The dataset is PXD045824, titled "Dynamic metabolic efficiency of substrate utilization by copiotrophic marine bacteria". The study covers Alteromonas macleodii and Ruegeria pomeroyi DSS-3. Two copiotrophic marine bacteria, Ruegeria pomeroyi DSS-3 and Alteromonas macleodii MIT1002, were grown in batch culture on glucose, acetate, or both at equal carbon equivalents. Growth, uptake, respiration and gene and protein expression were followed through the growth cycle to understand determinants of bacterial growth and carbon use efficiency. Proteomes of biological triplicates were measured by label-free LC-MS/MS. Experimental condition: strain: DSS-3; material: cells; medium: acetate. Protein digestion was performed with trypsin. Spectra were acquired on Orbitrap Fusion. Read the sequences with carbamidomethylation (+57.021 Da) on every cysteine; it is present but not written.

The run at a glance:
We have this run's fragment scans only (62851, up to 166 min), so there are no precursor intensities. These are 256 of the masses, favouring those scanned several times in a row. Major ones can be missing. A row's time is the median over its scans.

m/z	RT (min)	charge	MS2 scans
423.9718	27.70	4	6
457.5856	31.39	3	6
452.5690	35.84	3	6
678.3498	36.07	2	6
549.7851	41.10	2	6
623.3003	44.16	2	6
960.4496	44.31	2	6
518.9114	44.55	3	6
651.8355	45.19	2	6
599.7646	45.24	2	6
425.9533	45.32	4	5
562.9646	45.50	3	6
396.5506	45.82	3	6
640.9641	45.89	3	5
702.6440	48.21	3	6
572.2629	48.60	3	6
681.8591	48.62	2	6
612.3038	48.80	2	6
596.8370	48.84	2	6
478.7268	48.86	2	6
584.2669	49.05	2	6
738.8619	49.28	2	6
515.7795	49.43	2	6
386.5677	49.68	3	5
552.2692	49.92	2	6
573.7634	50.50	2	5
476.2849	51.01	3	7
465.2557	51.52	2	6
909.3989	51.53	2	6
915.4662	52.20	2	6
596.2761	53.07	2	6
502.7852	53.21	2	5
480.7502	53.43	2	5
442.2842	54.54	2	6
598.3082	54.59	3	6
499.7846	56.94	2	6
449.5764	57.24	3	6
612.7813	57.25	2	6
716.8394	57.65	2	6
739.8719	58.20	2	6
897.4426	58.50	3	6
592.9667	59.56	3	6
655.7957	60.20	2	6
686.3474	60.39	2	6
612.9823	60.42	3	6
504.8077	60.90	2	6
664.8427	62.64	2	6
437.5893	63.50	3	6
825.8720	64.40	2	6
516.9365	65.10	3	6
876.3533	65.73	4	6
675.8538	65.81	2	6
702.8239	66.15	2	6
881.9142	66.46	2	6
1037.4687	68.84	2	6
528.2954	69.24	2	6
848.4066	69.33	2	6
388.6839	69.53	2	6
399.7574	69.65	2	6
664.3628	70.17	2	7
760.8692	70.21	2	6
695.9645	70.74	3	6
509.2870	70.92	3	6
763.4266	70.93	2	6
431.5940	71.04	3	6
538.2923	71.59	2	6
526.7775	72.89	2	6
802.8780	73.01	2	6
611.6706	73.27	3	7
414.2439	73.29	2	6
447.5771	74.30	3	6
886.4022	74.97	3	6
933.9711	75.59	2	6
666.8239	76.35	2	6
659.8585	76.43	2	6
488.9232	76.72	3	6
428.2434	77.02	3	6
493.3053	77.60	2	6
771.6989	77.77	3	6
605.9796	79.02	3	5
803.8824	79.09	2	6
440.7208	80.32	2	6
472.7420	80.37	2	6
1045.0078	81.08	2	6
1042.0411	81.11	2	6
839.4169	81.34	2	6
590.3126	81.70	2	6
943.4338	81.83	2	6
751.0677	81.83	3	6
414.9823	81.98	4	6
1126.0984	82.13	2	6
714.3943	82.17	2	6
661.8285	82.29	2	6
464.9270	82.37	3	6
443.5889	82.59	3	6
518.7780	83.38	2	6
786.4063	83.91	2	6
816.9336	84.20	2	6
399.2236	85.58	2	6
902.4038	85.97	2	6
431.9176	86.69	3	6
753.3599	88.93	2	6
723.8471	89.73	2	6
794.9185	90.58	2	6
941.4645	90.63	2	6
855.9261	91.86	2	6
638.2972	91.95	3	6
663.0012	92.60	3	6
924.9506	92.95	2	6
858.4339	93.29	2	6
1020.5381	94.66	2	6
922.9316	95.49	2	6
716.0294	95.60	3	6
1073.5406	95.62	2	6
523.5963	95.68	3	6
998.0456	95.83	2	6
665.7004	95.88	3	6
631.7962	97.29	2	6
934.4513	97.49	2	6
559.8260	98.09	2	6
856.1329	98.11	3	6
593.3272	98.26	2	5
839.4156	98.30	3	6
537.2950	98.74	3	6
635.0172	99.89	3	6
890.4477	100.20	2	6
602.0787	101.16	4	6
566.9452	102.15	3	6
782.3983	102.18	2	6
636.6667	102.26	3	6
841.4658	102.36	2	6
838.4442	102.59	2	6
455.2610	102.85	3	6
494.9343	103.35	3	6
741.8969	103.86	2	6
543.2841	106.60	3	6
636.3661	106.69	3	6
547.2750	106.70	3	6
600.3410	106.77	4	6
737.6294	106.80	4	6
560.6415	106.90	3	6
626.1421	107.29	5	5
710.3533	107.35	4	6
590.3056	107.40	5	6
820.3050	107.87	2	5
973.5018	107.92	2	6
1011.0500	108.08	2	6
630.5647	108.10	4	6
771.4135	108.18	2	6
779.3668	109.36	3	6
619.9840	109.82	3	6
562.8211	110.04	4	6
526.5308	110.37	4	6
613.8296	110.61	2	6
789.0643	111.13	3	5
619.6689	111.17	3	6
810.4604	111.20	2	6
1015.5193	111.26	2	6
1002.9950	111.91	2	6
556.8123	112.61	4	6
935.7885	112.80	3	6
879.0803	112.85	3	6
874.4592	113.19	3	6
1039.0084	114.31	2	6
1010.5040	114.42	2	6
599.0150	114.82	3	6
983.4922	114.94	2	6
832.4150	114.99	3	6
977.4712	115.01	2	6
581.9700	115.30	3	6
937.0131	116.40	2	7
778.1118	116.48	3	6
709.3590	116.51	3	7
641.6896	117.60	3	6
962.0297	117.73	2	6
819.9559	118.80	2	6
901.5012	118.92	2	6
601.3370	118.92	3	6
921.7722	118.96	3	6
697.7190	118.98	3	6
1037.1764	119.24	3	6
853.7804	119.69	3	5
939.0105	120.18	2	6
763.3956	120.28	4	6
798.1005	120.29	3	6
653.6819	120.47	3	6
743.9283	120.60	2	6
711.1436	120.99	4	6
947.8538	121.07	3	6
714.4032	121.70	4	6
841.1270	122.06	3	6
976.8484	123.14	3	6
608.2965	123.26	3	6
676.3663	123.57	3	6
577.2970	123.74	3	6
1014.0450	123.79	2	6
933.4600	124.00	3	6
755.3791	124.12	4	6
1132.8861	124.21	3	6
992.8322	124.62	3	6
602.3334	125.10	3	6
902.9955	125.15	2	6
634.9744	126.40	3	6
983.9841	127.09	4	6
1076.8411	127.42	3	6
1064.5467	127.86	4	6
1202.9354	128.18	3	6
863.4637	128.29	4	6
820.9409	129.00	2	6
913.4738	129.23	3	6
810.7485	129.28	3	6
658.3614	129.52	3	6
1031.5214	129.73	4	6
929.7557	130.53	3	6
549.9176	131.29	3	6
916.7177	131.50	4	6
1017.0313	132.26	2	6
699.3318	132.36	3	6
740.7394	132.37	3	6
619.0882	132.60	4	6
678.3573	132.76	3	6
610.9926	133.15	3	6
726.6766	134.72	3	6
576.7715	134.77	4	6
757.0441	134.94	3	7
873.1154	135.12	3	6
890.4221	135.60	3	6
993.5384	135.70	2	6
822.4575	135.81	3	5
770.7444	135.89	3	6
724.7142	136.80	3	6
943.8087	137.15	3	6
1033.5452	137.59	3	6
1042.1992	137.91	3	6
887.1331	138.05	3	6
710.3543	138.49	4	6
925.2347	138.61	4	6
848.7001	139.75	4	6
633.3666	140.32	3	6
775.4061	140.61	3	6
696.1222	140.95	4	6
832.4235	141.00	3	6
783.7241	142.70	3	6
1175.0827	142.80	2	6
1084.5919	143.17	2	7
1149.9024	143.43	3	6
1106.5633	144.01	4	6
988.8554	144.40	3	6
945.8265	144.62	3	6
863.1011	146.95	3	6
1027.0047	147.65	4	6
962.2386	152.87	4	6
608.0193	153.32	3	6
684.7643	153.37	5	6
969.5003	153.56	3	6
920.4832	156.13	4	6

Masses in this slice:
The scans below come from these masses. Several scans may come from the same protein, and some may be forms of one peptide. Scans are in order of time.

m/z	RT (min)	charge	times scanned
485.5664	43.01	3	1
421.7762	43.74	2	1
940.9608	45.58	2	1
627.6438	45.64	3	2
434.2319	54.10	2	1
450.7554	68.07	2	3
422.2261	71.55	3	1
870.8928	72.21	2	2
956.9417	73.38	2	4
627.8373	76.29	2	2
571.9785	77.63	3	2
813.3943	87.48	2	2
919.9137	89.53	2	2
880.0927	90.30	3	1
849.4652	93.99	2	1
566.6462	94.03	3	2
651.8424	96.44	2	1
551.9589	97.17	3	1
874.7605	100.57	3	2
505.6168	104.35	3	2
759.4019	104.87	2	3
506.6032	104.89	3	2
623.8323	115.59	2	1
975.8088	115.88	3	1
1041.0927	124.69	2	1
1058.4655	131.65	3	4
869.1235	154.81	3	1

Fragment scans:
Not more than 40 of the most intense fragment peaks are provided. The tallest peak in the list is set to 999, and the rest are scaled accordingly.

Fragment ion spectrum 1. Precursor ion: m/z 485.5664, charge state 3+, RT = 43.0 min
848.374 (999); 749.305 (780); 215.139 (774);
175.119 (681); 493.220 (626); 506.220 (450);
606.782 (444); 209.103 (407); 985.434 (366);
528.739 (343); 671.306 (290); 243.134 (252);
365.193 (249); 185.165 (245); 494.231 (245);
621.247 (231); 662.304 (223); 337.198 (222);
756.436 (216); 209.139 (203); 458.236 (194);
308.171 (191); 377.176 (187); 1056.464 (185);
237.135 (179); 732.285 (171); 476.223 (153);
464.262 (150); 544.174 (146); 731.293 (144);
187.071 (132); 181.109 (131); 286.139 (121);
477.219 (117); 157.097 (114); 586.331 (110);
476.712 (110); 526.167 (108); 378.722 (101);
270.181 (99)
Rank 1: IEGVAHVQDESDR
Match probability: 0.99
Labelled peaks: {"848.374": "y7", "749.305": "y6", "215.139": "a2", "175.119": "y1", "493.220": "y8^2", "506.220": "y4", "606.782": "y11^2", "209.103": "int AH", "985.434": "y8", "528.739": "y9^2", "671.306": "y12^2", "243.134": "b2", "365.193": "int HVQ", "621.247": "y5", "662.304": "y12-H2O^2", "209.139": "int HV-CO", "308.171": "int VAH", "377.176": "y3", "1056.464": "y9", "237.135": "int HV", "732.285": "y6-NH3", "731.293": "y6-H2O", "187.071": "int EG", "181.109": "int AH-CO", "286.139": "int EGV", "157.097": "int GV"}

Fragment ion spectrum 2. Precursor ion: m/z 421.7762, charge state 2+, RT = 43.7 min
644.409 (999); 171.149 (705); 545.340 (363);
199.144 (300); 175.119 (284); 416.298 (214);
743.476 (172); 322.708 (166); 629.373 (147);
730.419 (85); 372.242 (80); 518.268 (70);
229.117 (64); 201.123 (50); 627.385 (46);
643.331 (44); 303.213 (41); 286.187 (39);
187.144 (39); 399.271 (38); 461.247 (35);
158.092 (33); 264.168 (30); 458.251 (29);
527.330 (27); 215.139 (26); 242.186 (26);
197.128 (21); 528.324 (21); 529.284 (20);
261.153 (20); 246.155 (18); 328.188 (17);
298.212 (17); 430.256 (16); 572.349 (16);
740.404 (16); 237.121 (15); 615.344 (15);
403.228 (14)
Rank 1: VVVELKR
Match probability: 0.99
Labelled peaks: {"644.409": "y5", "171.149": "a2", "545.340": "y4", "199.144": "b2", "175.119": "y1", "416.298": "y3", "743.476": "y6", "322.708": "y5^2", "372.242": "y6^2", "229.117": "int VE", "201.123": "int VE-CO", "627.385": "y5-NH3", "303.213": "y2", "286.187": "y2-NH3", "399.271": "y3-NH3", "158.092": "y1-NH3", "264.168": "y4-H2O^2", "527.330": "y4-H2O", "242.186": "int LK", "328.188": "int VVE", "298.212": "b3"}

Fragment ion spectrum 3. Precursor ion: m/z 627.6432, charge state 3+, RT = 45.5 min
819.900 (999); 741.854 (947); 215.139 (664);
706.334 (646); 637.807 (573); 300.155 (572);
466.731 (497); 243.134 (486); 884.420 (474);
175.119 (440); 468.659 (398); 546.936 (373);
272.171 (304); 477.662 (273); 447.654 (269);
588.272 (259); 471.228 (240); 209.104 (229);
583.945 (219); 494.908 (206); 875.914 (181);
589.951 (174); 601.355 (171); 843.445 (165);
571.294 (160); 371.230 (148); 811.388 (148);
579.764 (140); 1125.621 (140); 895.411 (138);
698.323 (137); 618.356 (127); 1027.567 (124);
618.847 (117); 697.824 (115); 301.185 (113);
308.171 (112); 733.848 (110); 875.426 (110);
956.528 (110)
Relative to scan 1, this peptide measures about 426.23 Da heavier. Shared peaks include that scan's b2 and y1. Shifted by that mass, divided by the ion's charge: that scan's y8^2 to 706.334 (y12^2 here), y9^2 to 741.854 (y13^2 here), y11^2 to 819.900 (y15^2 here), y12^2 to 884.420 (y16^2 here).
Rank 1: IEGVAHVQDESDRNGVR
Match probability: 0.99
Labelled peaks: {"819.900": "y15^2", "741.854": "y13^2", "215.139": "a2", "706.334": "y12^2", "637.807": "y11^2", "300.155": "b3", "466.731": "y8^2", "243.134": "b2", "884.420": "y16^2", "175.119": "y1", "546.936": "y15^3", "588.272": "y10^2", "209.104": "int AH", "875.914": "y16-NH3^2", "589.951": "y16^3", "601.355": "y5", "811.388": "y15-NH3^2", "579.764": "y10-NH3^2", "698.323": "y12-NH3^2 13C", "697.824": "y12-NH3^2", "308.171": "int VAH"}

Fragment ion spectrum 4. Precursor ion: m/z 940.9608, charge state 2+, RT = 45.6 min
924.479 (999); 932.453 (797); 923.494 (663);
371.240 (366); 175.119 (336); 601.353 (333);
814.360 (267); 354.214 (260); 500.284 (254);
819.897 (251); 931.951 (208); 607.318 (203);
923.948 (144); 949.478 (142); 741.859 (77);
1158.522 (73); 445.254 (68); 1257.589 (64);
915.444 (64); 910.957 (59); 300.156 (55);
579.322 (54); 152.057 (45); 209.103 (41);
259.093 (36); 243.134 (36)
Same neutral mass as scan 3, in a different charge state and at about the same time. Recurring here: scan 3's b2, b3, y1, y5, y13^2 and y15^2.
Rank 1: IEGVAHVQDESDRNGVR
Match probability: 0.99
Labelled peaks: {"932.453": "y8", "175.119": "y1", "601.353": "y5", "819.897": "y15^2", "931.951": "p-H2O^2", "607.318": "b6", "949.478": "b9", "741.859": "y13^2", "1158.522": "y10-NH3", "445.254": "y4", "1257.589": "y11-NH3", "300.156": "b3", "579.322": "a6", "209.103": "int AH", "243.134": "b2"}

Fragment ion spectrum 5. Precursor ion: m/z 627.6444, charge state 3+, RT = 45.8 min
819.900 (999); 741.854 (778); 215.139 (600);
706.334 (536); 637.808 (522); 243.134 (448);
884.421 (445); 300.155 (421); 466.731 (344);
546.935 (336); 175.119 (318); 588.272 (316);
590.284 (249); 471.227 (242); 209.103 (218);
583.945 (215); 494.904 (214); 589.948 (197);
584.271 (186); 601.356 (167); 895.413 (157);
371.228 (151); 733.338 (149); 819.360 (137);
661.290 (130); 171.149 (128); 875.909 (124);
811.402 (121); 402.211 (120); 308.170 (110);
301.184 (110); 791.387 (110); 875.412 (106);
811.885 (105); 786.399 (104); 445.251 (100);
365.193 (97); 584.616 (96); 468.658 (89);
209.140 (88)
Same precursor as scan 3 and at about the same time. Shared peaks include that scan's y10^2, y11^2, y12^2, y13^2, y15^2, y15^3, y16^2 and y16^3.
Rank 1: IEGVAHVQDESDRNGVR
Match probability: 0.99
Labelled peaks: {"819.900": "y15^2", "741.854": "y13^2", "215.139": "a2", "706.334": "y12^2", "637.808": "y11^2", "243.134": "b2", "884.421": "y16^2", "300.155": "b3", "466.731": "y8^2", "546.935": "y15^3", "175.119": "y1", "588.272": "y10^2", "590.284": "y16^3 13C", "209.103": "int AH", "589.948": "y16^3", "601.356": "y5", "733.338": "y13-NH3^2", "875.909": "y16-NH3^2", "402.211": "y7^2", "308.170": "int VAH", "791.387": "y14^2", "875.412": "y16-H2O^2", "445.251": "y4", "365.193": "int HVQ"}

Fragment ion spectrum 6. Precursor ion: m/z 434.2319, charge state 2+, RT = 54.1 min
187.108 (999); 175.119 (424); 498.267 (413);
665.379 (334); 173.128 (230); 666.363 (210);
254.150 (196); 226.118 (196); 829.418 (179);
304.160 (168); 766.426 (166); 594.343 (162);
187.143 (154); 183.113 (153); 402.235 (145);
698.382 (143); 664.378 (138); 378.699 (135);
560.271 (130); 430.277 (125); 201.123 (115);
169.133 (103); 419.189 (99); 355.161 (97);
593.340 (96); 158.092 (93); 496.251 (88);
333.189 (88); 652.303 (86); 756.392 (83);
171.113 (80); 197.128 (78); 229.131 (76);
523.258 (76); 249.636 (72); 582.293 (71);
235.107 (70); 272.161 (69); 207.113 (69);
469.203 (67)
Rank 1: IGGPQEVPA
Match probability: 0.90
Labelled peaks: {"187.108": "y2", "171.113": "b2", "582.293": "b6"}

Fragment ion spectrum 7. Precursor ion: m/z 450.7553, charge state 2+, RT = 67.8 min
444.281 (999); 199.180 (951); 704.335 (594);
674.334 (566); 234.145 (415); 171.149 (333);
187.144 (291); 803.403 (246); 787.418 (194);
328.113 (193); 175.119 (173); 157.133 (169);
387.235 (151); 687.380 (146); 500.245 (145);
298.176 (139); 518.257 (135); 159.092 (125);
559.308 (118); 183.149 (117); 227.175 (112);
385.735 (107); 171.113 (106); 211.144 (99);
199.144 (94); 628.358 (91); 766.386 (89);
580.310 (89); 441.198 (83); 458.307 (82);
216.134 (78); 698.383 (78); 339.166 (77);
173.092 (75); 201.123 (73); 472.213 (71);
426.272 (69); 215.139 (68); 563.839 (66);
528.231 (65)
Rank 1: LIDDPLSK
Match probability: 0.99
Labelled peaks: {"444.281": "y4", "199.180": "a2", "674.334": "y6", "234.145": "y2", "787.418": "y7", "328.113": "int DDP", "298.176": "int PLS", "559.308": "y5", "183.149": "int PL-CO", "227.175": "b2", "211.144": "int PL", "441.198": "int IDDP", "216.134": "y2-H2O", "201.123": "int LS", "426.272": "y4-H2O"}

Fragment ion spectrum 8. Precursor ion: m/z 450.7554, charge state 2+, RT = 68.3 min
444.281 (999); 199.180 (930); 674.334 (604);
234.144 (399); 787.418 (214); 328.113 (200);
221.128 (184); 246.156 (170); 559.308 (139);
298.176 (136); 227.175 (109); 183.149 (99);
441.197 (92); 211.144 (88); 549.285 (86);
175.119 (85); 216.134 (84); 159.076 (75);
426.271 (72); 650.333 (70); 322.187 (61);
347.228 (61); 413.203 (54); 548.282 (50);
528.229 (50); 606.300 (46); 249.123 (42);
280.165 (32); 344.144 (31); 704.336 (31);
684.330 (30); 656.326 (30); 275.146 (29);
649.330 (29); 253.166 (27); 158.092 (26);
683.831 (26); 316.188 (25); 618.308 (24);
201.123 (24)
The same precursor as scan 7. Recurring here: scan 7's b2, y2, y4, y5, y6 and y7.
Rank 1: LIDDPLSK
Match probability: 0.99
Labelled peaks: {"444.281": "y4", "199.180": "a2", "674.334": "y6", "234.144": "y2", "787.418": "y7", "328.113": "int DDP", "559.308": "y5", "298.176": "int PLS", "227.175": "b2", "183.149": "int PL-CO", "441.197": "int IDDP", "211.144": "int PL", "216.134": "y2-H2O", "426.271": "y4-H2O", "347.228": "y3", "413.203": "int DPLS", "280.165": "int PLS-H2O", "344.144": "int IDD", "656.326": "y6-H2O", "201.123": "int LS"}

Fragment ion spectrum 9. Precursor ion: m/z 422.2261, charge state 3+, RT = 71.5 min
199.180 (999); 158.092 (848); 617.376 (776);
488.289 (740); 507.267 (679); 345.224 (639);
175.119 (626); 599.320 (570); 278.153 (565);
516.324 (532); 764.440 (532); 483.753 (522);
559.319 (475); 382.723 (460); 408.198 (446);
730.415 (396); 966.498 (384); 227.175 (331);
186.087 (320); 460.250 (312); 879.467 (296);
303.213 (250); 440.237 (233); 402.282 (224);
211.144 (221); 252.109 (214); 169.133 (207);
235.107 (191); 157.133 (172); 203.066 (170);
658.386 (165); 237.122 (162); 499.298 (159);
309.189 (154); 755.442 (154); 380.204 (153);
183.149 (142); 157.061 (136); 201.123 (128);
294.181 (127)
Rank 1: NALSDFTNVKR
Match probability: 0.99
Labelled peaks: {"158.092": "a2", "617.376": "y5", "175.119": "y1", "516.324": "y4", "764.440": "y6", "483.753": "y8^2", "382.723": "y6^2", "966.498": "y8", "186.087": "b2", "879.467": "y7", "303.213": "y2", "440.237": "y7^2", "402.282": "y3", "203.066": "int SD", "499.298": "y4-NH3", "309.189": "y5^2", "201.123": "int LS"}

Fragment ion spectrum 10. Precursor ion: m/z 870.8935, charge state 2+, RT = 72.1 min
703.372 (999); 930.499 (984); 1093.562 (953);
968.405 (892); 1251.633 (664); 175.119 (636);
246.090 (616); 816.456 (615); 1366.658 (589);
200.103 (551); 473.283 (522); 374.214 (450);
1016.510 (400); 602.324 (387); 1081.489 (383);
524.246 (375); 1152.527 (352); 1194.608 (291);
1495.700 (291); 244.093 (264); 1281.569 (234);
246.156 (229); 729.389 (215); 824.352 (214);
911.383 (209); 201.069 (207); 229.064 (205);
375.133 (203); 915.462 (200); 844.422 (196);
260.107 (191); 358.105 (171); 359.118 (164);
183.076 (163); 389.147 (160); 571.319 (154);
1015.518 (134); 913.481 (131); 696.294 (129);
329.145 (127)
Rank 1: MNEDGTYNLTEVQAR
Match probability: 0.99
Labelled peaks: {"703.372": "y6", "930.499": "y8", "1093.562": "y9", "1251.633": "y11", "175.119": "y1", "246.090": "b2", "816.456": "y7", "1366.658": "y12", "200.103": "int QA", "473.283": "y4", "374.214": "y3", "602.324": "y5", "1194.608": "y10", "1495.700": "y13", "244.093": "int NE", "246.156": "y2", "229.064": "b2-NH3", "375.133": "b3", "358.105": "b3-NH3", "359.118": "int NED", "913.481": "y8-NH3"}

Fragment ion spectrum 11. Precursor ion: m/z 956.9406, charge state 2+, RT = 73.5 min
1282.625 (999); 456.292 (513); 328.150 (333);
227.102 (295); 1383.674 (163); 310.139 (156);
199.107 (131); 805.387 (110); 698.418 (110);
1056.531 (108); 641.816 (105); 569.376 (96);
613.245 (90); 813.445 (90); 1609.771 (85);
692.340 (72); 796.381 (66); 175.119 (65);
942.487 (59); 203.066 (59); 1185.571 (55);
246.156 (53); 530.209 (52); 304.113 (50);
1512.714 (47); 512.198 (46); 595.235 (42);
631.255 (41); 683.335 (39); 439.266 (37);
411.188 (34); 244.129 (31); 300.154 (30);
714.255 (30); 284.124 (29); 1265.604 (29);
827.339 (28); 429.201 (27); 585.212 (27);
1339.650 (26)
Rank 1: SDTPETPENEDEIPIAR
Match probability: 0.99
Labelled peaks: {"1282.625": "y11", "456.292": "y4", "328.150": "int TPE", "227.102": "int PE", "1383.674": "y12", "310.139": "int TPE-H2O", "199.107": "int TP", "805.387": "y14^2", "698.418": "y6", "1056.531": "y9", "641.816": "y11^2", "569.376": "y5", "613.245": "b6-H2O", "813.445": "y7", "1609.771": "y14", "692.340": "y12^2", "796.381": "y14-H2O^2", "175.119": "y1", "942.487": "y8", "203.066": "b2", "1185.571": "y10", "246.156": "y2", "530.209": "b5", "304.113": "b3", "1512.714": "y13", "512.198": "b5-H2O", "631.255": "b6", "683.335": "y12-H2O^2", "439.266": "y4-NH3", "714.255": "int PENEDE", "1265.604": "y11-NH3", "585.212": "int PENED"}

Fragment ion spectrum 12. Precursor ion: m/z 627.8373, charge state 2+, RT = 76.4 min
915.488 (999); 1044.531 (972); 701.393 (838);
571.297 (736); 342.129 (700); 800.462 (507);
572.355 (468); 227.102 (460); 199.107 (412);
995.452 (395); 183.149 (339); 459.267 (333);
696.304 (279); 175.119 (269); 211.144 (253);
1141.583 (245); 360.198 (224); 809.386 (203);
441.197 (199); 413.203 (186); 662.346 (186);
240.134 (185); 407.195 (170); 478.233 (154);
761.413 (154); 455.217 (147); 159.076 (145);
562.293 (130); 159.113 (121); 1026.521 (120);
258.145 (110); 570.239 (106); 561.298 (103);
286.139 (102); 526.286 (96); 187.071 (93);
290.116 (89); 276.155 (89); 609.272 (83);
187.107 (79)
Rank 1: LPEDVELVNAR
Match probability: 0.99
Labelled peaks: {"915.488": "y8", "1044.531": "y9", "701.393": "y6", "571.297": "y10^2", "342.129": "int PED", "800.462": "y7", "572.355": "y5", "227.102": "int PE", "199.107": "int PE-CO", "183.149": "a2", "459.267": "y4", "175.119": "y1", "211.144": "b2", "1141.583": "y10", "360.198": "y3", "441.197": "int PEDV", "455.217": "b4", "562.293": "y10-H2O^2", "1026.521": "y9-H2O", "570.239": "int PEDVE"}
Looks chimeric with: ASVGEISMAMEK/2 at m/z 626.80, with b2 159.076, b3 258.145, y2 276.155, y3 407.195, y4 478.233, y5 609.272, y6 696.304, y7 809.386, y9 995.452

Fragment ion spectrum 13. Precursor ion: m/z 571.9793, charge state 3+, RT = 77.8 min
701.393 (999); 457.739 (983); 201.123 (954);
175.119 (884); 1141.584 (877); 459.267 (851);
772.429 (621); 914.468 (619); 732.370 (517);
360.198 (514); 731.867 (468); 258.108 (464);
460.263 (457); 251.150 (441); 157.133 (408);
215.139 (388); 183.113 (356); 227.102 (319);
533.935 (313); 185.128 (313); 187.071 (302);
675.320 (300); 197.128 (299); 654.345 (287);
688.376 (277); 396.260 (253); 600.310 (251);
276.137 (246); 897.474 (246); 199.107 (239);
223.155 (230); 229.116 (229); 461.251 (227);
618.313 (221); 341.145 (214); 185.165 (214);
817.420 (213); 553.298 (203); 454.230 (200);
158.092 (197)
Compared with scan 12, this peptide measures about 459.26 Da heavier. The peaks in common include that scan's y1, y3, y4, y6 and y10. Shifted by that mass: scan 12's b4 to 914.468 (b8 here).
Rank 1: IAM[+15.9949]KLPEDVELVNAR
Match probability: 0.99
Labelled peaks: {"701.393": "y6", "457.739": "b8^2", "201.123": "int VE-CO", "175.119": "y1", "1141.584": "y10", "459.267": "y4", "914.468": "b8", "360.198": "y3", "460.263": "b4", "157.133": "a2", "227.102": "int PE", "185.128": "b2", "396.260": "b4-CH4SO", "276.137": "int M[+15.9949]K", "897.474": "y8-H2O", "199.107": "int PE-CO", "229.116": "int VE", "158.092": "y1-NH3"}

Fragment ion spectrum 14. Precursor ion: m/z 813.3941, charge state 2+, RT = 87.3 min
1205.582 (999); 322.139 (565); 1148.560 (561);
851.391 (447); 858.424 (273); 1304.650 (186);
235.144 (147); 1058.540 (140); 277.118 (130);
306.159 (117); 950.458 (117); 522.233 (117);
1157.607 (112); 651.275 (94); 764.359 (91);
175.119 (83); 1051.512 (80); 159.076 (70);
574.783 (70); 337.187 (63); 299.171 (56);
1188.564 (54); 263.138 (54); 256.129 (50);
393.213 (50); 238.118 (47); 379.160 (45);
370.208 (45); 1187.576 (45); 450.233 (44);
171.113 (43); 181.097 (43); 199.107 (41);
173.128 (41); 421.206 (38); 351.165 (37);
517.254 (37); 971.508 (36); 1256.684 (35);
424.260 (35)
Rank 1: SAYVGPTVSIESEMR
Match probability: 0.99
Labelled peaks: {"1205.582": "y11", "322.139": "b3", "1148.560": "y10", "851.391": "y7", "1304.650": "y12", "235.144": "int YV-CO", "306.159": "y2", "950.458": "y8", "522.233": "y4", "651.275": "y5", "764.359": "y6", "175.119": "y1", "1051.512": "y9", "159.076": "b2", "574.783": "y10^2", "1188.564": "y11-NH3", "263.138": "int YV", "256.129": "int GPT", "393.213": "a4", "238.118": "int GPT-H2O", "1187.576": "y11-H2O", "171.113": "int PT-CO", "181.097": "int PT-H2O", "199.107": "int PT", "421.206": "b4", "517.254": "y9-H2O^2"}

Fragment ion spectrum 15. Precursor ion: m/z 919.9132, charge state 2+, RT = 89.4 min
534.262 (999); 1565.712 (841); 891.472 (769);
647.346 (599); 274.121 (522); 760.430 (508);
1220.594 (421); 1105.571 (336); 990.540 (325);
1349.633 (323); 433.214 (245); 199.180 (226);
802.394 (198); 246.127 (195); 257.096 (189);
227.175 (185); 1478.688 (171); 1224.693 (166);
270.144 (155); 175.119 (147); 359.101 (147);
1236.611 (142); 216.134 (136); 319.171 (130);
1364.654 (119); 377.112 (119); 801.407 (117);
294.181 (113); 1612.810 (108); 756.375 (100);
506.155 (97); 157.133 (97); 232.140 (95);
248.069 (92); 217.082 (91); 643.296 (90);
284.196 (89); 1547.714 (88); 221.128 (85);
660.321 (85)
Rank 1: ICSEEDDVMLITNSGR
Match probability: 0.99
Labelled peaks: {"534.262": "y5", "1565.712": "y14", "891.472": "y8", "647.346": "y6", "274.121": "b2", "760.430": "y7", "1220.594": "y11", "1105.571": "y10", "990.540": "y9", "1349.633": "y12", "433.214": "y4", "199.180": "int LI-CO", "246.127": "a2", "227.175": "int LI", "1478.688": "y13", "175.119": "y1", "359.101": "int CSE-H2O", "319.171": "y3", "377.112": "int CSE", "506.155": "int CSEE", "232.140": "y2", "248.069": "int CS", "217.082": "int SE"}

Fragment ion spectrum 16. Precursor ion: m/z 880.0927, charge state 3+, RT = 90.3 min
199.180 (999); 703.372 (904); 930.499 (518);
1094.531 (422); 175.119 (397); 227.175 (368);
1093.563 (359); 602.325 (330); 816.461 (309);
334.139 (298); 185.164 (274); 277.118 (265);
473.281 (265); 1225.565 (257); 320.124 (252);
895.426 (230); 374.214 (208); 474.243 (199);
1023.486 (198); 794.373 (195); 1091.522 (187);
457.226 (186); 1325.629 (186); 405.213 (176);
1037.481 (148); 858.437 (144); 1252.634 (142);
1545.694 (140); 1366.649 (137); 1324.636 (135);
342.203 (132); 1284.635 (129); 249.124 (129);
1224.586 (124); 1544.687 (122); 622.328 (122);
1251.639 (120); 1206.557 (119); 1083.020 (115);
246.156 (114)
Relative to scan 10, the neutral mass is about 897.48 Da heavier. The peaks in common include scan 10's y4, y5, y6, y7, y8, y9, y11 and y12.
Rank 1: LIDDPLSKM[+15.9949]NEDGTYNLTEVQAR
Match probability: 0.99
Labelled peaks: {"199.180": "a2", "703.372": "y6", "930.499": "y8", "175.119": "y1", "227.175": "b2", "1093.563": "y9", "602.325": "y5", "816.461": "y7", "473.281": "y4", "374.214": "y3", "1091.522": "y19^2", "457.226": "b4", "1252.634": "y11 13C", "1545.694": "b14", "1366.649": "y12", "342.203": "b3", "1251.639": "y11", "1206.557": "y21^2", "1083.020": "y19-NH3^2", "246.156": "y2"}

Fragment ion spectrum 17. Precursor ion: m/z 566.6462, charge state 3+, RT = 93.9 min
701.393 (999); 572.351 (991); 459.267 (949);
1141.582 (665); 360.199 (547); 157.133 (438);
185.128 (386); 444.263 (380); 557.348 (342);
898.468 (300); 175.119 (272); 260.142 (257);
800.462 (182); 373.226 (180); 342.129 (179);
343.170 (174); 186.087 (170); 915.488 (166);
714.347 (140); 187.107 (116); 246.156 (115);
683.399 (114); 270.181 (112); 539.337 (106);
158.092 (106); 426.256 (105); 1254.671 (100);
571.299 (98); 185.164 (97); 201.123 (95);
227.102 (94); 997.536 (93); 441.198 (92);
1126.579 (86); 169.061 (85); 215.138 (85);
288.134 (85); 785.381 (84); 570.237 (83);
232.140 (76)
Compared with scan 13, this peptide measures about 16.00 Da lighter. Shared peaks include that scan's b2, y1, y3, y4, y6 and y10. Shifted by that mass: scan 13's b4 to 444.263, b8 to 898.468.
Rank 1: IAMKLPEDVELVNAR
Match probability: 0.99
Labelled peaks: {"701.393": "y6", "572.351": "y5", "459.267": "y4", "1141.582": "y10", "360.199": "y3", "157.133": "a2", "185.128": "b2", "444.263": "b4", "557.348": "b5", "898.468": "b8", "175.119": "y1", "260.142": "int MK", "800.462": "y7", "373.226": "int MKL", "342.129": "int PED", "343.170": "y3-NH3", "186.087": "int NA", "915.488": "y8", "246.156": "y2", "539.337": "b5-H2O", "158.092": "y1-NH3", "426.256": "b4-H2O", "1254.671": "y11", "571.299": "y10^2", "227.102": "int PE", "997.536": "b9", "441.198": "int PEDV", "1126.579": "b10", "570.237": "int PEDVE"}

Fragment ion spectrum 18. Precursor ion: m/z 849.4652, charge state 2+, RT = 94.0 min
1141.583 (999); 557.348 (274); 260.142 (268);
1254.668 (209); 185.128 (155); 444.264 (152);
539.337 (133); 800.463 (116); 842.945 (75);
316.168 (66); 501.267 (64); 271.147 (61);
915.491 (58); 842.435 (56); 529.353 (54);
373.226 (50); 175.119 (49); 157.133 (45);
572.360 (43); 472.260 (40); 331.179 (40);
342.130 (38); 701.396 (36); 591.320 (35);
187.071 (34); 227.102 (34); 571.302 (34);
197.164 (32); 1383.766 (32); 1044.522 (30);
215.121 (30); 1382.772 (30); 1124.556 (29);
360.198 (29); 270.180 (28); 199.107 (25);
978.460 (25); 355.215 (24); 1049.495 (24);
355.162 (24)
Same neutral mass as scan 17, in a different charge state and at about the same time. Recurring here: that scan's y3, y5, y6, y7, y8, y10, y10^2 and y11.
Rank 1: IAMKLPEDVELVNAR
Match probability: 0.99
Labelled peaks: {"1141.583": "y10", "557.348": "b5", "260.142": "int MK", "1254.668": "y11", "185.128": "b2", "444.264": "b4", "539.337": "b5-H2O", "800.463": "y7", "316.168": "b3", "915.491": "y8", "529.353": "a5", "373.226": "int MKL", "175.119": "y1", "157.133": "a2", "572.360": "y5", "331.179": "int AMK", "342.130": "int PED", "701.396": "y6", "227.102": "int PE", "571.302": "y10^2", "1383.766": "y12 13C", "1044.522": "y9", "1382.772": "y12", "1124.556": "y10-NH3", "360.198": "y3", "199.107": "int PE-CO"}

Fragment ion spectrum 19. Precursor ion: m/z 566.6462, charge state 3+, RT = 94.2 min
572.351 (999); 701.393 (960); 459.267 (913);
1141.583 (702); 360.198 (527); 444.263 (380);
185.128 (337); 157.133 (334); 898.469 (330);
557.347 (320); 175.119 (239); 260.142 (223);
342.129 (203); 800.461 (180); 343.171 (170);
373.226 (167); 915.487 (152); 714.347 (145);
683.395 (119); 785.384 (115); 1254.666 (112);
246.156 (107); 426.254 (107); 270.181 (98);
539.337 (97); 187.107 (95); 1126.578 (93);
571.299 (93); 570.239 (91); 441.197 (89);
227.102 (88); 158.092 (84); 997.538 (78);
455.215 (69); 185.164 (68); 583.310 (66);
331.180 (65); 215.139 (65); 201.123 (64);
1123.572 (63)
Same precursor as scan 17 and at about the same time. Shared peaks include scan 17's y4, y5, y6, y7, y8, y10, y10^2 and y11.
Rank 1: IAMKLPEDVELVNAR
Match probability: 0.99
Labelled peaks: {"572.351": "y5", "701.393": "y6", "459.267": "y4", "1141.583": "y10", "360.198": "y3", "444.263": "b4", "185.128": "b2", "157.133": "a2", "898.469": "b8", "557.347": "b5", "175.119": "y1", "260.142": "int MK", "342.129": "int PED", "800.461": "y7", "343.171": "y3-NH3", "373.226": "int MKL", "915.487": "y8", "1254.666": "y11", "246.156": "y2", "426.254": "b4-H2O", "539.337": "b5-H2O", "1126.578": "b10", "571.299": "y10^2", "570.239": "int PEDVE", "441.197": "int PEDV", "227.102": "int PE", "158.092": "y1-NH3", "997.538": "b9", "455.215": "int LPED", "331.180": "int AMK", "1123.572": "y10-H2O"}

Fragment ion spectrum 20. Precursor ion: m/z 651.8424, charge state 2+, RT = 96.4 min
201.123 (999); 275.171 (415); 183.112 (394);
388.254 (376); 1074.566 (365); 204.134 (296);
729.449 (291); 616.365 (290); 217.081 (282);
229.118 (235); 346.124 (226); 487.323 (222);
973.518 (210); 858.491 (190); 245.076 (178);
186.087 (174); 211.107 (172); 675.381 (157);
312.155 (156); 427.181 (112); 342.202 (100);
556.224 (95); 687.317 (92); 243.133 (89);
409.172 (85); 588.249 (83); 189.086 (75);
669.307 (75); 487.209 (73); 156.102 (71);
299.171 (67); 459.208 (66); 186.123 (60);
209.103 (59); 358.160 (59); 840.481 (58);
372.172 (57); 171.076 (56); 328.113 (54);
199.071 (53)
Rank 1: EVTDELEVLAGK
Match probability: 0.99
Labelled peaks: {"201.123": "a2", "275.171": "y3", "388.254": "y4", "1074.566": "y10", "204.134": "y2", "729.449": "y7", "616.365": "y6", "217.081": "int TD", "229.118": "b2", "346.124": "int TDE", "487.323": "y5", "973.518": "y9", "858.491": "y8", "245.076": "int DE", "211.107": "b2-H2O", "312.155": "b3-H2O", "427.181": "b4-H2O", "342.202": "int LEV", "556.224": "b5-H2O", "687.317": "b6", "243.133": "int EL", "189.086": "int TD-CO", "669.307": "b6-H2O", "459.208": "int TDEL", "186.123": "y2-H2O", "358.160": "int DEL", "840.481": "y8-H2O", "328.113": "int TDE-H2O", "199.071": "int TD-H2O"}

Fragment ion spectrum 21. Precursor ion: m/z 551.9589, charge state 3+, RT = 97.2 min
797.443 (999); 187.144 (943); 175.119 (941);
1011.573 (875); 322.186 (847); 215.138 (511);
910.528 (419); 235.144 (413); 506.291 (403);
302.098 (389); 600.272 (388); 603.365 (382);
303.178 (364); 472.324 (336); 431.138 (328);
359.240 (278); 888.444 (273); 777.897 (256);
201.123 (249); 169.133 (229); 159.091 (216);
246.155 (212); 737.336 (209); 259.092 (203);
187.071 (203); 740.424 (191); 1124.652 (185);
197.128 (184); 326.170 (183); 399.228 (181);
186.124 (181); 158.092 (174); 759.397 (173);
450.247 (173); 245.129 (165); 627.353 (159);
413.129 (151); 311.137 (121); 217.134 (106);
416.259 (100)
Rank 1: no reliable match

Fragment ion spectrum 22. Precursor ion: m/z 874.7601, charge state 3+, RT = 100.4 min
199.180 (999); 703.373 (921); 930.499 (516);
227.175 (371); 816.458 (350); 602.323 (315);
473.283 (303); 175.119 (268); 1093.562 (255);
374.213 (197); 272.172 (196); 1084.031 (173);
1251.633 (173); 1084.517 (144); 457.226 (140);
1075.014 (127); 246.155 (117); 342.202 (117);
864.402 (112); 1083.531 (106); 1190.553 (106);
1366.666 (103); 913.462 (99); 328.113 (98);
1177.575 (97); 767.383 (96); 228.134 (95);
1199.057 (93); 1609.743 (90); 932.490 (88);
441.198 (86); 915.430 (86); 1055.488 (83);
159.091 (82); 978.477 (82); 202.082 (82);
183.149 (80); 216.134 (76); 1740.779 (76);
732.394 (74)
Compared with scan 16, the neutral mass is about 16.00 Da lighter. Shared peaks include scan 16's y4, y5, y6, y7, y8, y9, y11 and y12. Moved by the same mass, divided by the ion's charge: scan 16's y19^2 to 1083.531.
Rank 1: LIDDPLSKMNEDGTYNLTEVQAR
Match probability: 0.99
Labelled peaks: {"199.180": "a2", "703.373": "y6", "930.499": "y8", "227.175": "b2", "816.458": "y7", "602.323": "y5", "473.283": "y4", "175.119": "y1", "1093.562": "y9", "374.213": "y3", "1084.031": "y19^2 13C", "1251.633": "y11", "457.226": "b4", "1075.014": "y19-NH3^2", "246.155": "y2", "342.202": "b3", "1083.531": "y19^2", "1366.666": "y12", "913.462": "y8-NH3", "328.113": "int DDP", "1177.575": "y10-NH3", "228.134": "int NL", "1609.743": "y14", "441.198": "int IDDP", "216.134": "int SK", "1740.779": "y15"}

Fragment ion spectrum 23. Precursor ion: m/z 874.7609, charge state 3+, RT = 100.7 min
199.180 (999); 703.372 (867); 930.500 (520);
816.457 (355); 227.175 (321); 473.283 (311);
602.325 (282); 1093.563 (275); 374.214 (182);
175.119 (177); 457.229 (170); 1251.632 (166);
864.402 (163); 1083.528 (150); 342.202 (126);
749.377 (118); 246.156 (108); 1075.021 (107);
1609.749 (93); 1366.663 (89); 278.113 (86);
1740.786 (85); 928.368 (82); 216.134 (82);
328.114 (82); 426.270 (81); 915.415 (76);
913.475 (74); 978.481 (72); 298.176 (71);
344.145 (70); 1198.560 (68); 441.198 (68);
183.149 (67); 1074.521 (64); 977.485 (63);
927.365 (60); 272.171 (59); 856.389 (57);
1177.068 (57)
Same precursor as scan 22 and at about the same time. Shared peaks include scan 22's y7, y8, y9, y11, y12, y14, y15 and y19^2.
Rank 1: LIDDPLSKMNEDGTYNLTEVQAR
Match probability: 0.99
Labelled peaks: {"199.180": "a2", "703.372": "y6", "930.500": "y8", "816.457": "y7", "227.175": "b2", "473.283": "y4", "602.325": "y5", "1093.563": "y9", "374.214": "y3", "175.119": "y1", "457.229": "b4", "1251.632": "y11", "1083.528": "y19^2", "342.202": "b3", "246.156": "y2", "1075.021": "y19-NH3^2", "1609.749": "y14", "1366.663": "y12", "278.113": "int YN", "1740.786": "y15", "216.134": "int SK", "328.114": "int DDP", "426.270": "int PLSK", "913.475": "y8-NH3", "298.176": "int PLS", "344.145": "int IDD", "1198.560": "y21^2", "441.198": "int IDDP", "1074.521": "y19-H2O^2"}

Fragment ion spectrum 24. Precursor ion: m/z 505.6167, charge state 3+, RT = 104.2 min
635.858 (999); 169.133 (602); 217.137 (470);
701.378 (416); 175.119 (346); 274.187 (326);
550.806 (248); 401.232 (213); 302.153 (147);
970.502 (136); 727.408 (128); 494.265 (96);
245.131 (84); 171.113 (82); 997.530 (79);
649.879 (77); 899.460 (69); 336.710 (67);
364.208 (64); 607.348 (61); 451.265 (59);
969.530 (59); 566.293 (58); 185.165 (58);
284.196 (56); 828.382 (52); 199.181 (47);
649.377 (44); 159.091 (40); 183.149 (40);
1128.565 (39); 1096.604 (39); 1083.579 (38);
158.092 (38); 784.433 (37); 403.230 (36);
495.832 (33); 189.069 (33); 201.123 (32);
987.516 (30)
Rank 1: IMGIIADELREVR
Match probability: 0.99
Labelled peaks: {"635.858": "y11^2", "217.137": "a2", "701.378": "y12^2", "175.119": "y1", "274.187": "y2", "550.806": "y9^2", "401.232": "y6^2", "302.153": "b3", "970.502": "y8-NH3", "494.265": "y8^2", "245.131": "b2", "171.113": "int GI", "899.460": "y7-NH3", "336.710": "y5^2", "607.348": "y10^2", "284.196": "int GII", "1083.579": "y9-NH3", "158.092": "y1-NH3", "784.433": "y6-NH3", "403.230": "y3", "189.069": "int MG", "987.516": "y8"}

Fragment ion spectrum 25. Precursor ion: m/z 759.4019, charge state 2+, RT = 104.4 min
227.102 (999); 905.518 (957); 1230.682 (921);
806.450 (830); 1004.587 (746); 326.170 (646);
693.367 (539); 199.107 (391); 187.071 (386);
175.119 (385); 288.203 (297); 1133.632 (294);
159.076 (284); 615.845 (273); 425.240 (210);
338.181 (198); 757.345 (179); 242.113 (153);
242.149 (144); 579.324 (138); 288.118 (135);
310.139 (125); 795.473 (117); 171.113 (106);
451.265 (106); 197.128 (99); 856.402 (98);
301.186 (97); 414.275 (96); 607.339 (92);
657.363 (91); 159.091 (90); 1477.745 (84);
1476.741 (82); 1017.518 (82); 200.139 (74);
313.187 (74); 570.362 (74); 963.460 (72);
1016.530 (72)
Rank 1: DATPEVVLNQLYR
Match probability: 0.99
Labelled peaks: {"227.102": "int PE", "905.518": "y7", "1230.682": "y10", "806.450": "y6", "1004.587": "y8", "326.170": "int PEV", "693.367": "y5", "199.107": "int TP", "187.071": "b2", "175.119": "y1", "1133.632": "y9", "159.076": "a2", "615.845": "y10^2", "425.240": "int PEVV", "338.181": "y2", "242.149": "int QL", "579.324": "y4", "288.118": "b3", "171.113": "int TP-CO", "451.265": "y3", "657.363": "y11-H2O^2"}

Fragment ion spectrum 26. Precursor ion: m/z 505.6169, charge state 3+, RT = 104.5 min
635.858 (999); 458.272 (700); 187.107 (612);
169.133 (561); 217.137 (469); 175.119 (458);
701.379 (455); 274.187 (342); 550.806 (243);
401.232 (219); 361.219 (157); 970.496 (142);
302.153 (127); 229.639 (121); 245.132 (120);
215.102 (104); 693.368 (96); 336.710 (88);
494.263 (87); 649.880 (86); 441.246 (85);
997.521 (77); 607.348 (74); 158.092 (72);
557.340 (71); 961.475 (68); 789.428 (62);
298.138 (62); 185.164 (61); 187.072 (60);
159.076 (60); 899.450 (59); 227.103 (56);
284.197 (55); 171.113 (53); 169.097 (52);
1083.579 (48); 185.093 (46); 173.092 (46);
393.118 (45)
The same precursor as scan 24 and at about the same time. Recurring here: scan 24's y2, y5^2, y6^2, y8^2, y9^2, y10^2, y11^2 and y12^2.
Rank 1: IMGIIADELREVR
Match probability: 0.99
Labelled peaks: {"635.858": "y11^2", "217.137": "a2", "175.119": "y1", "701.379": "y12^2", "274.187": "y2", "550.806": "y9^2", "401.232": "y6^2", "970.496": "y8-NH3", "302.153": "b3", "245.132": "b2", "336.710": "y5^2", "494.263": "y8^2", "607.348": "y10^2", "158.092": "y1-NH3", "187.072": "int AD", "159.076": "int AD-CO", "899.450": "y7-NH3", "284.197": "int GII", "171.113": "int GI", "1083.579": "y9-NH3"}

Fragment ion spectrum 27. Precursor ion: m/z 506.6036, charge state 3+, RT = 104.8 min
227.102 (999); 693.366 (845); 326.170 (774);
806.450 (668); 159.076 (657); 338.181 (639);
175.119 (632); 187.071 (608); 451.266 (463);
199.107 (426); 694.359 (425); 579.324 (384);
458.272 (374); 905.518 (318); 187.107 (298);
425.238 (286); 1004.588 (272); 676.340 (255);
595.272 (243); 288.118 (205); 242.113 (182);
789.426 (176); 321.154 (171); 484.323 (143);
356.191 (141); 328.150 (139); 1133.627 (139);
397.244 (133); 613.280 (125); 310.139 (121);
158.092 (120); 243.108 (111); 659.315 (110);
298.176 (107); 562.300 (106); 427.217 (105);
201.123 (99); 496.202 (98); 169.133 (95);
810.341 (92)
Same neutral mass as scan 25, in a different charge state and at about the same time. The peaks in common include that scan's y2, y3, y4, y5, y6, y7, y8 and y9.
Rank 1: DATPEVVLNQLYR
Match probability: 0.99
Labelled peaks: {"227.102": "int PE", "693.366": "y5", "326.170": "int PEV", "806.450": "y6", "159.076": "a2", "338.181": "y2", "175.119": "y1", "187.071": "b2", "451.266": "y3", "199.107": "int TP", "579.324": "y4", "905.518": "y7", "425.238": "int PEVV", "1004.588": "y8", "676.340": "y5-NH3", "595.272": "b6-H2O", "288.118": "b3", "789.426": "y6-NH3", "321.154": "y2-NH3", "356.191": "int LNQ", "328.150": "int TPE", "1133.627": "y9", "613.280": "b6", "310.139": "int TPE-H2O", "158.092": "y1-NH3", "243.108": "int NQ", "562.300": "y4-NH3", "427.217": "int TPEV", "496.202": "b5-H2O"}

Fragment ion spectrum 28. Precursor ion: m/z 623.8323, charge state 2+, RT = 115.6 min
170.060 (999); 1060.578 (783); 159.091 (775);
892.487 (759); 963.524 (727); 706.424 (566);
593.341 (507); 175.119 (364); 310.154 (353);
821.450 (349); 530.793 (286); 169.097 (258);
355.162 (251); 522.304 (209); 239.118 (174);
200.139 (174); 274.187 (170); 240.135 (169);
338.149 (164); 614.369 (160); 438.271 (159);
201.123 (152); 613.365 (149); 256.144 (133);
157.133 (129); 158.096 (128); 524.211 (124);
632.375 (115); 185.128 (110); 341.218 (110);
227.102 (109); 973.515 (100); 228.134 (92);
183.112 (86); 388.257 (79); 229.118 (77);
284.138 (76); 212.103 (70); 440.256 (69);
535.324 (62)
Rank 1: WPAADIAAYLR
Match probability: 0.99
Labelled peaks: {"1060.578": "y10", "159.091": "imm. W", "892.487": "y8", "963.524": "y9", "706.424": "y6", "593.341": "y5", "175.119": "y1", "821.450": "y7", "530.793": "y10^2", "169.097": "int PA", "355.162": "int PAAD", "522.304": "y4", "240.135": "int PAA", "201.123": "int DI-CO", "256.144": "a2", "157.133": "int IA-CO", "185.128": "int IA", "229.118": "int DI", "284.138": "b2"}

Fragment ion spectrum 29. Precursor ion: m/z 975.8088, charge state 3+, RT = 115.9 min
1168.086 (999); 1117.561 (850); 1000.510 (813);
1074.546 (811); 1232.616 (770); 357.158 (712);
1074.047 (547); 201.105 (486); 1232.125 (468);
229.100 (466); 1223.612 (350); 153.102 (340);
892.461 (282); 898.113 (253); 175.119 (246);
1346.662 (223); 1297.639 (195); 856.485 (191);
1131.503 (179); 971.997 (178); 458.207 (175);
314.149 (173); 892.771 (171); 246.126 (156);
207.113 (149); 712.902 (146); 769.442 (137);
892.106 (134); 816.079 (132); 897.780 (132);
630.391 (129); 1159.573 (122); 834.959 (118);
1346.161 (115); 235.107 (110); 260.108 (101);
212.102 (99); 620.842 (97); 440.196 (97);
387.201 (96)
Rank 1: FSPMQTSFGCNMLALNGGRPEQLTLR
Match probability: 0.99
Labelled peaks: {"1168.086": "y21^2", "1117.561": "y20^2", "1000.510": "y18^2", "1074.546": "y19^2 13C", "1232.616": "y22^2 13C", "357.158": "int PMQ", "1074.047": "y19^2", "201.105": "int PM-CO", "1232.125": "y22^2", "229.100": "int PM", "1223.612": "y22-NH3^2", "898.113": "y24^3 13C", "175.119": "y1", "1346.662": "y24^2 13C", "1297.639": "y23^2", "856.485": "y7", "971.997": "y17^2", "458.207": "int PMQT", "314.149": "b3-H2O", "207.113": "a2", "712.902": "y13^2", "769.442": "y14^2", "897.780": "y24^3", "630.391": "y5", "1159.573": "y21-NH3^2", "834.959": "y15^2", "1346.161": "y24^2", "235.107": "b2", "260.108": "int MQ", "620.842": "y11^2"}

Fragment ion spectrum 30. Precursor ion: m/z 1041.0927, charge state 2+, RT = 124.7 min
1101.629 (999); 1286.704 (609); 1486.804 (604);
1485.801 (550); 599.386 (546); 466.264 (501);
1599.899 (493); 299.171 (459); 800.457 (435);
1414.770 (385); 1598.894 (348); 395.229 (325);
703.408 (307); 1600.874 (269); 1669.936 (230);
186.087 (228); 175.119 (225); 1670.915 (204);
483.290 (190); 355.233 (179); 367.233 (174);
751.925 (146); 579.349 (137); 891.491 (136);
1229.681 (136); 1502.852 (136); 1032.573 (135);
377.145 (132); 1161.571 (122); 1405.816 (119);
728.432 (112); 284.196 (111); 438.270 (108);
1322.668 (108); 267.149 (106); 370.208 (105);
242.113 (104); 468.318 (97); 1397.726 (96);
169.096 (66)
Rank 1: QGLLALAQGQPIYEPLTLR
Match probability: 0.99
Labelled peaks: {"1101.629": "y9", "1286.704": "y11", "1486.804": "y13 13C", "1485.801": "y13", "599.386": "y5", "466.264": "b5-NH3", "1599.899": "y14 13C", "299.171": "b3", "1414.770": "y12", "1598.894": "y14", "395.229": "b4-NH3", "1669.936": "y15", "186.087": "b2", "175.119": "y1", "483.290": "b5", "355.233": "int GLLA", "579.349": "b6-NH3", "891.491": "y7", "1229.681": "y10", "1032.573": "p-NH3^2", "728.432": "y6", "284.196": "int GLL", "370.208": "int LAQG", "1397.726": "y12-NH3"}

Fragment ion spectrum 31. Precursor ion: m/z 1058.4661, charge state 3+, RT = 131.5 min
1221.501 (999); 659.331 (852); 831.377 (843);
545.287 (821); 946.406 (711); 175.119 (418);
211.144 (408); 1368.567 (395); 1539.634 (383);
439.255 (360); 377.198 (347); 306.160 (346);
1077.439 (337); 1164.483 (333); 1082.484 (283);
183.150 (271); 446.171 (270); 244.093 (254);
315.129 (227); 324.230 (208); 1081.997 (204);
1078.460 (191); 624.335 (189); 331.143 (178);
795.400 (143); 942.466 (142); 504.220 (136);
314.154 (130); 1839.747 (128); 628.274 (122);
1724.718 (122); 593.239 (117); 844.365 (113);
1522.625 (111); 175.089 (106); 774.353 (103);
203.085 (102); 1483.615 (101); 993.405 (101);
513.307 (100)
Rank 1: MAQDFSMSLPLLDGQGNFGSMDGDNPAAMR
Match probability: 0.99
Labelled peaks: {"1221.501": "y12", "659.331": "y6", "831.377": "y8", "545.287": "y5", "946.406": "y9", "175.119": "y1", "211.144": "int LP", "1368.567": "y13", "1539.634": "y15", "439.255": "int PLLD", "377.198": "y3", "306.160": "y2", "1077.439": "y10", "1164.483": "y11", "183.150": "int LP-CO", "446.171": "b4", "244.093": "int QD", "315.129": "int AQD", "324.230": "int LPL", "1081.997": "y21^2", "624.335": "int PLLDGQ", "331.143": "b3", "1839.747": "y18", "1724.718": "y17", "593.239": "b5", "1522.625": "y15-NH3", "175.089": "a2", "774.353": "y7", "203.085": "b2", "993.405": "b9-H2O"}

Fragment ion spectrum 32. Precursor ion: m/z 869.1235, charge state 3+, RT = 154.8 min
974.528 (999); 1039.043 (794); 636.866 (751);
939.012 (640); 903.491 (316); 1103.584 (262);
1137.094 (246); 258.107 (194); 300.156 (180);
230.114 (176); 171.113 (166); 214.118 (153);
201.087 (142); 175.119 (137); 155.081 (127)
Rank 1: ADLTQEAAAALYDGLRDIETVLTR
Match probability: 0.90
Labelled peaks: {"974.528": "y18^2", "1039.043": "y19^2", "636.866": "y11^2", "939.012": "y17^2", "903.491": "y16^2", "258.107": "int QE", "300.156": "b3", "230.114": "int TQ", "171.113": "int GL", "214.118": "int AAA", "201.087": "int EA", "175.119": "y1"}

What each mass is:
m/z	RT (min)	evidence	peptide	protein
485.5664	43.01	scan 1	IEGVAHVQDESDR	gyrA
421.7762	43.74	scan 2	VVVELKR	gyrA
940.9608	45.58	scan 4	IEGVAHVQDESDRNGVR	gyrA
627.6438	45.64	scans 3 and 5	IEGVAHVQDESDRNGVR	gyrA
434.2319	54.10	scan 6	IGGPQEVPA	sitC
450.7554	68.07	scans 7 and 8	LIDDPLSK	gyrA
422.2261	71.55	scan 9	NALSDFTNVKR	gyrA
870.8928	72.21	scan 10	MNEDGTYNLTEVQAR	gyrA
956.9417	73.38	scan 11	SDTPETPENEDEIPIAR	gyrA
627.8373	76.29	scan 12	LPEDVELVNAR	gyrA
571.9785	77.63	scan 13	IAM[+15.9949]KLPEDVELVNAR	gyrA
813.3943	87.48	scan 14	SAYVGPTVSIESEMR	gyrA
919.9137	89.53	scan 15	ICSEEDDVMLITNSGR	gyrA
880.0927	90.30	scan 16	LIDDPLSKM[+15.9949]NEDGTYNLTEVQAR	gyrA
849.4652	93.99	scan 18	IAMKLPEDVELVNAR	gyrA
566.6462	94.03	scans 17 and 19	IAMKLPEDVELVNAR	gyrA
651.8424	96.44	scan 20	EVTDELEVLAGK	gyrA
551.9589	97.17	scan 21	unassigned	-
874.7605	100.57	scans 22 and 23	LIDDPLSKMNEDGTYNLTEVQAR	gyrA
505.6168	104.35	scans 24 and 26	IMGIIADELREVR	gyrA
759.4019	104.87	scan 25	DATPEVVLNQLYR	gyrA
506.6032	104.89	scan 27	DATPEVVLNQLYR	gyrA
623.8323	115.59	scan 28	WPAADIAAYLR	gyrA
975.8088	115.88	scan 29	FSPMQTSFGCNMLALNGGRPEQLTLR	gyrA
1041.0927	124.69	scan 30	QGLLALAQGQPIYEPLTLR	sitC
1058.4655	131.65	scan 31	MAQDFSMSLPLLDGQGNFGSMDGDNPAAMR	gyrA
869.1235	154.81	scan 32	ADLTQEAAAALYDGLRDIETVLTR	sitC

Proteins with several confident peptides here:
- Scans 1, 2, 3, 4, 5, 7, 8, 9, 10, 11, 12, 13, 14, 15, 16, 17, 18, 19, 20, 22, 23, 24, 25, 26, 27, 28, 29 and 31: 18 peptides of DNA gyrase subunit A (gyrA, Q5LRS4). These scans cover residues 2-33, 107-136, 300-362, 429-462, 479-490, 504-516, 667-677 and 681-711 of its 912 residues.
- Scans 6, 30 and 32: 3 peptides of Manganese ABC transporter, permease protein (sitC, Q5LN48). These scans cover residues 305-323, 360-383 and 393-401 of its 401 residues.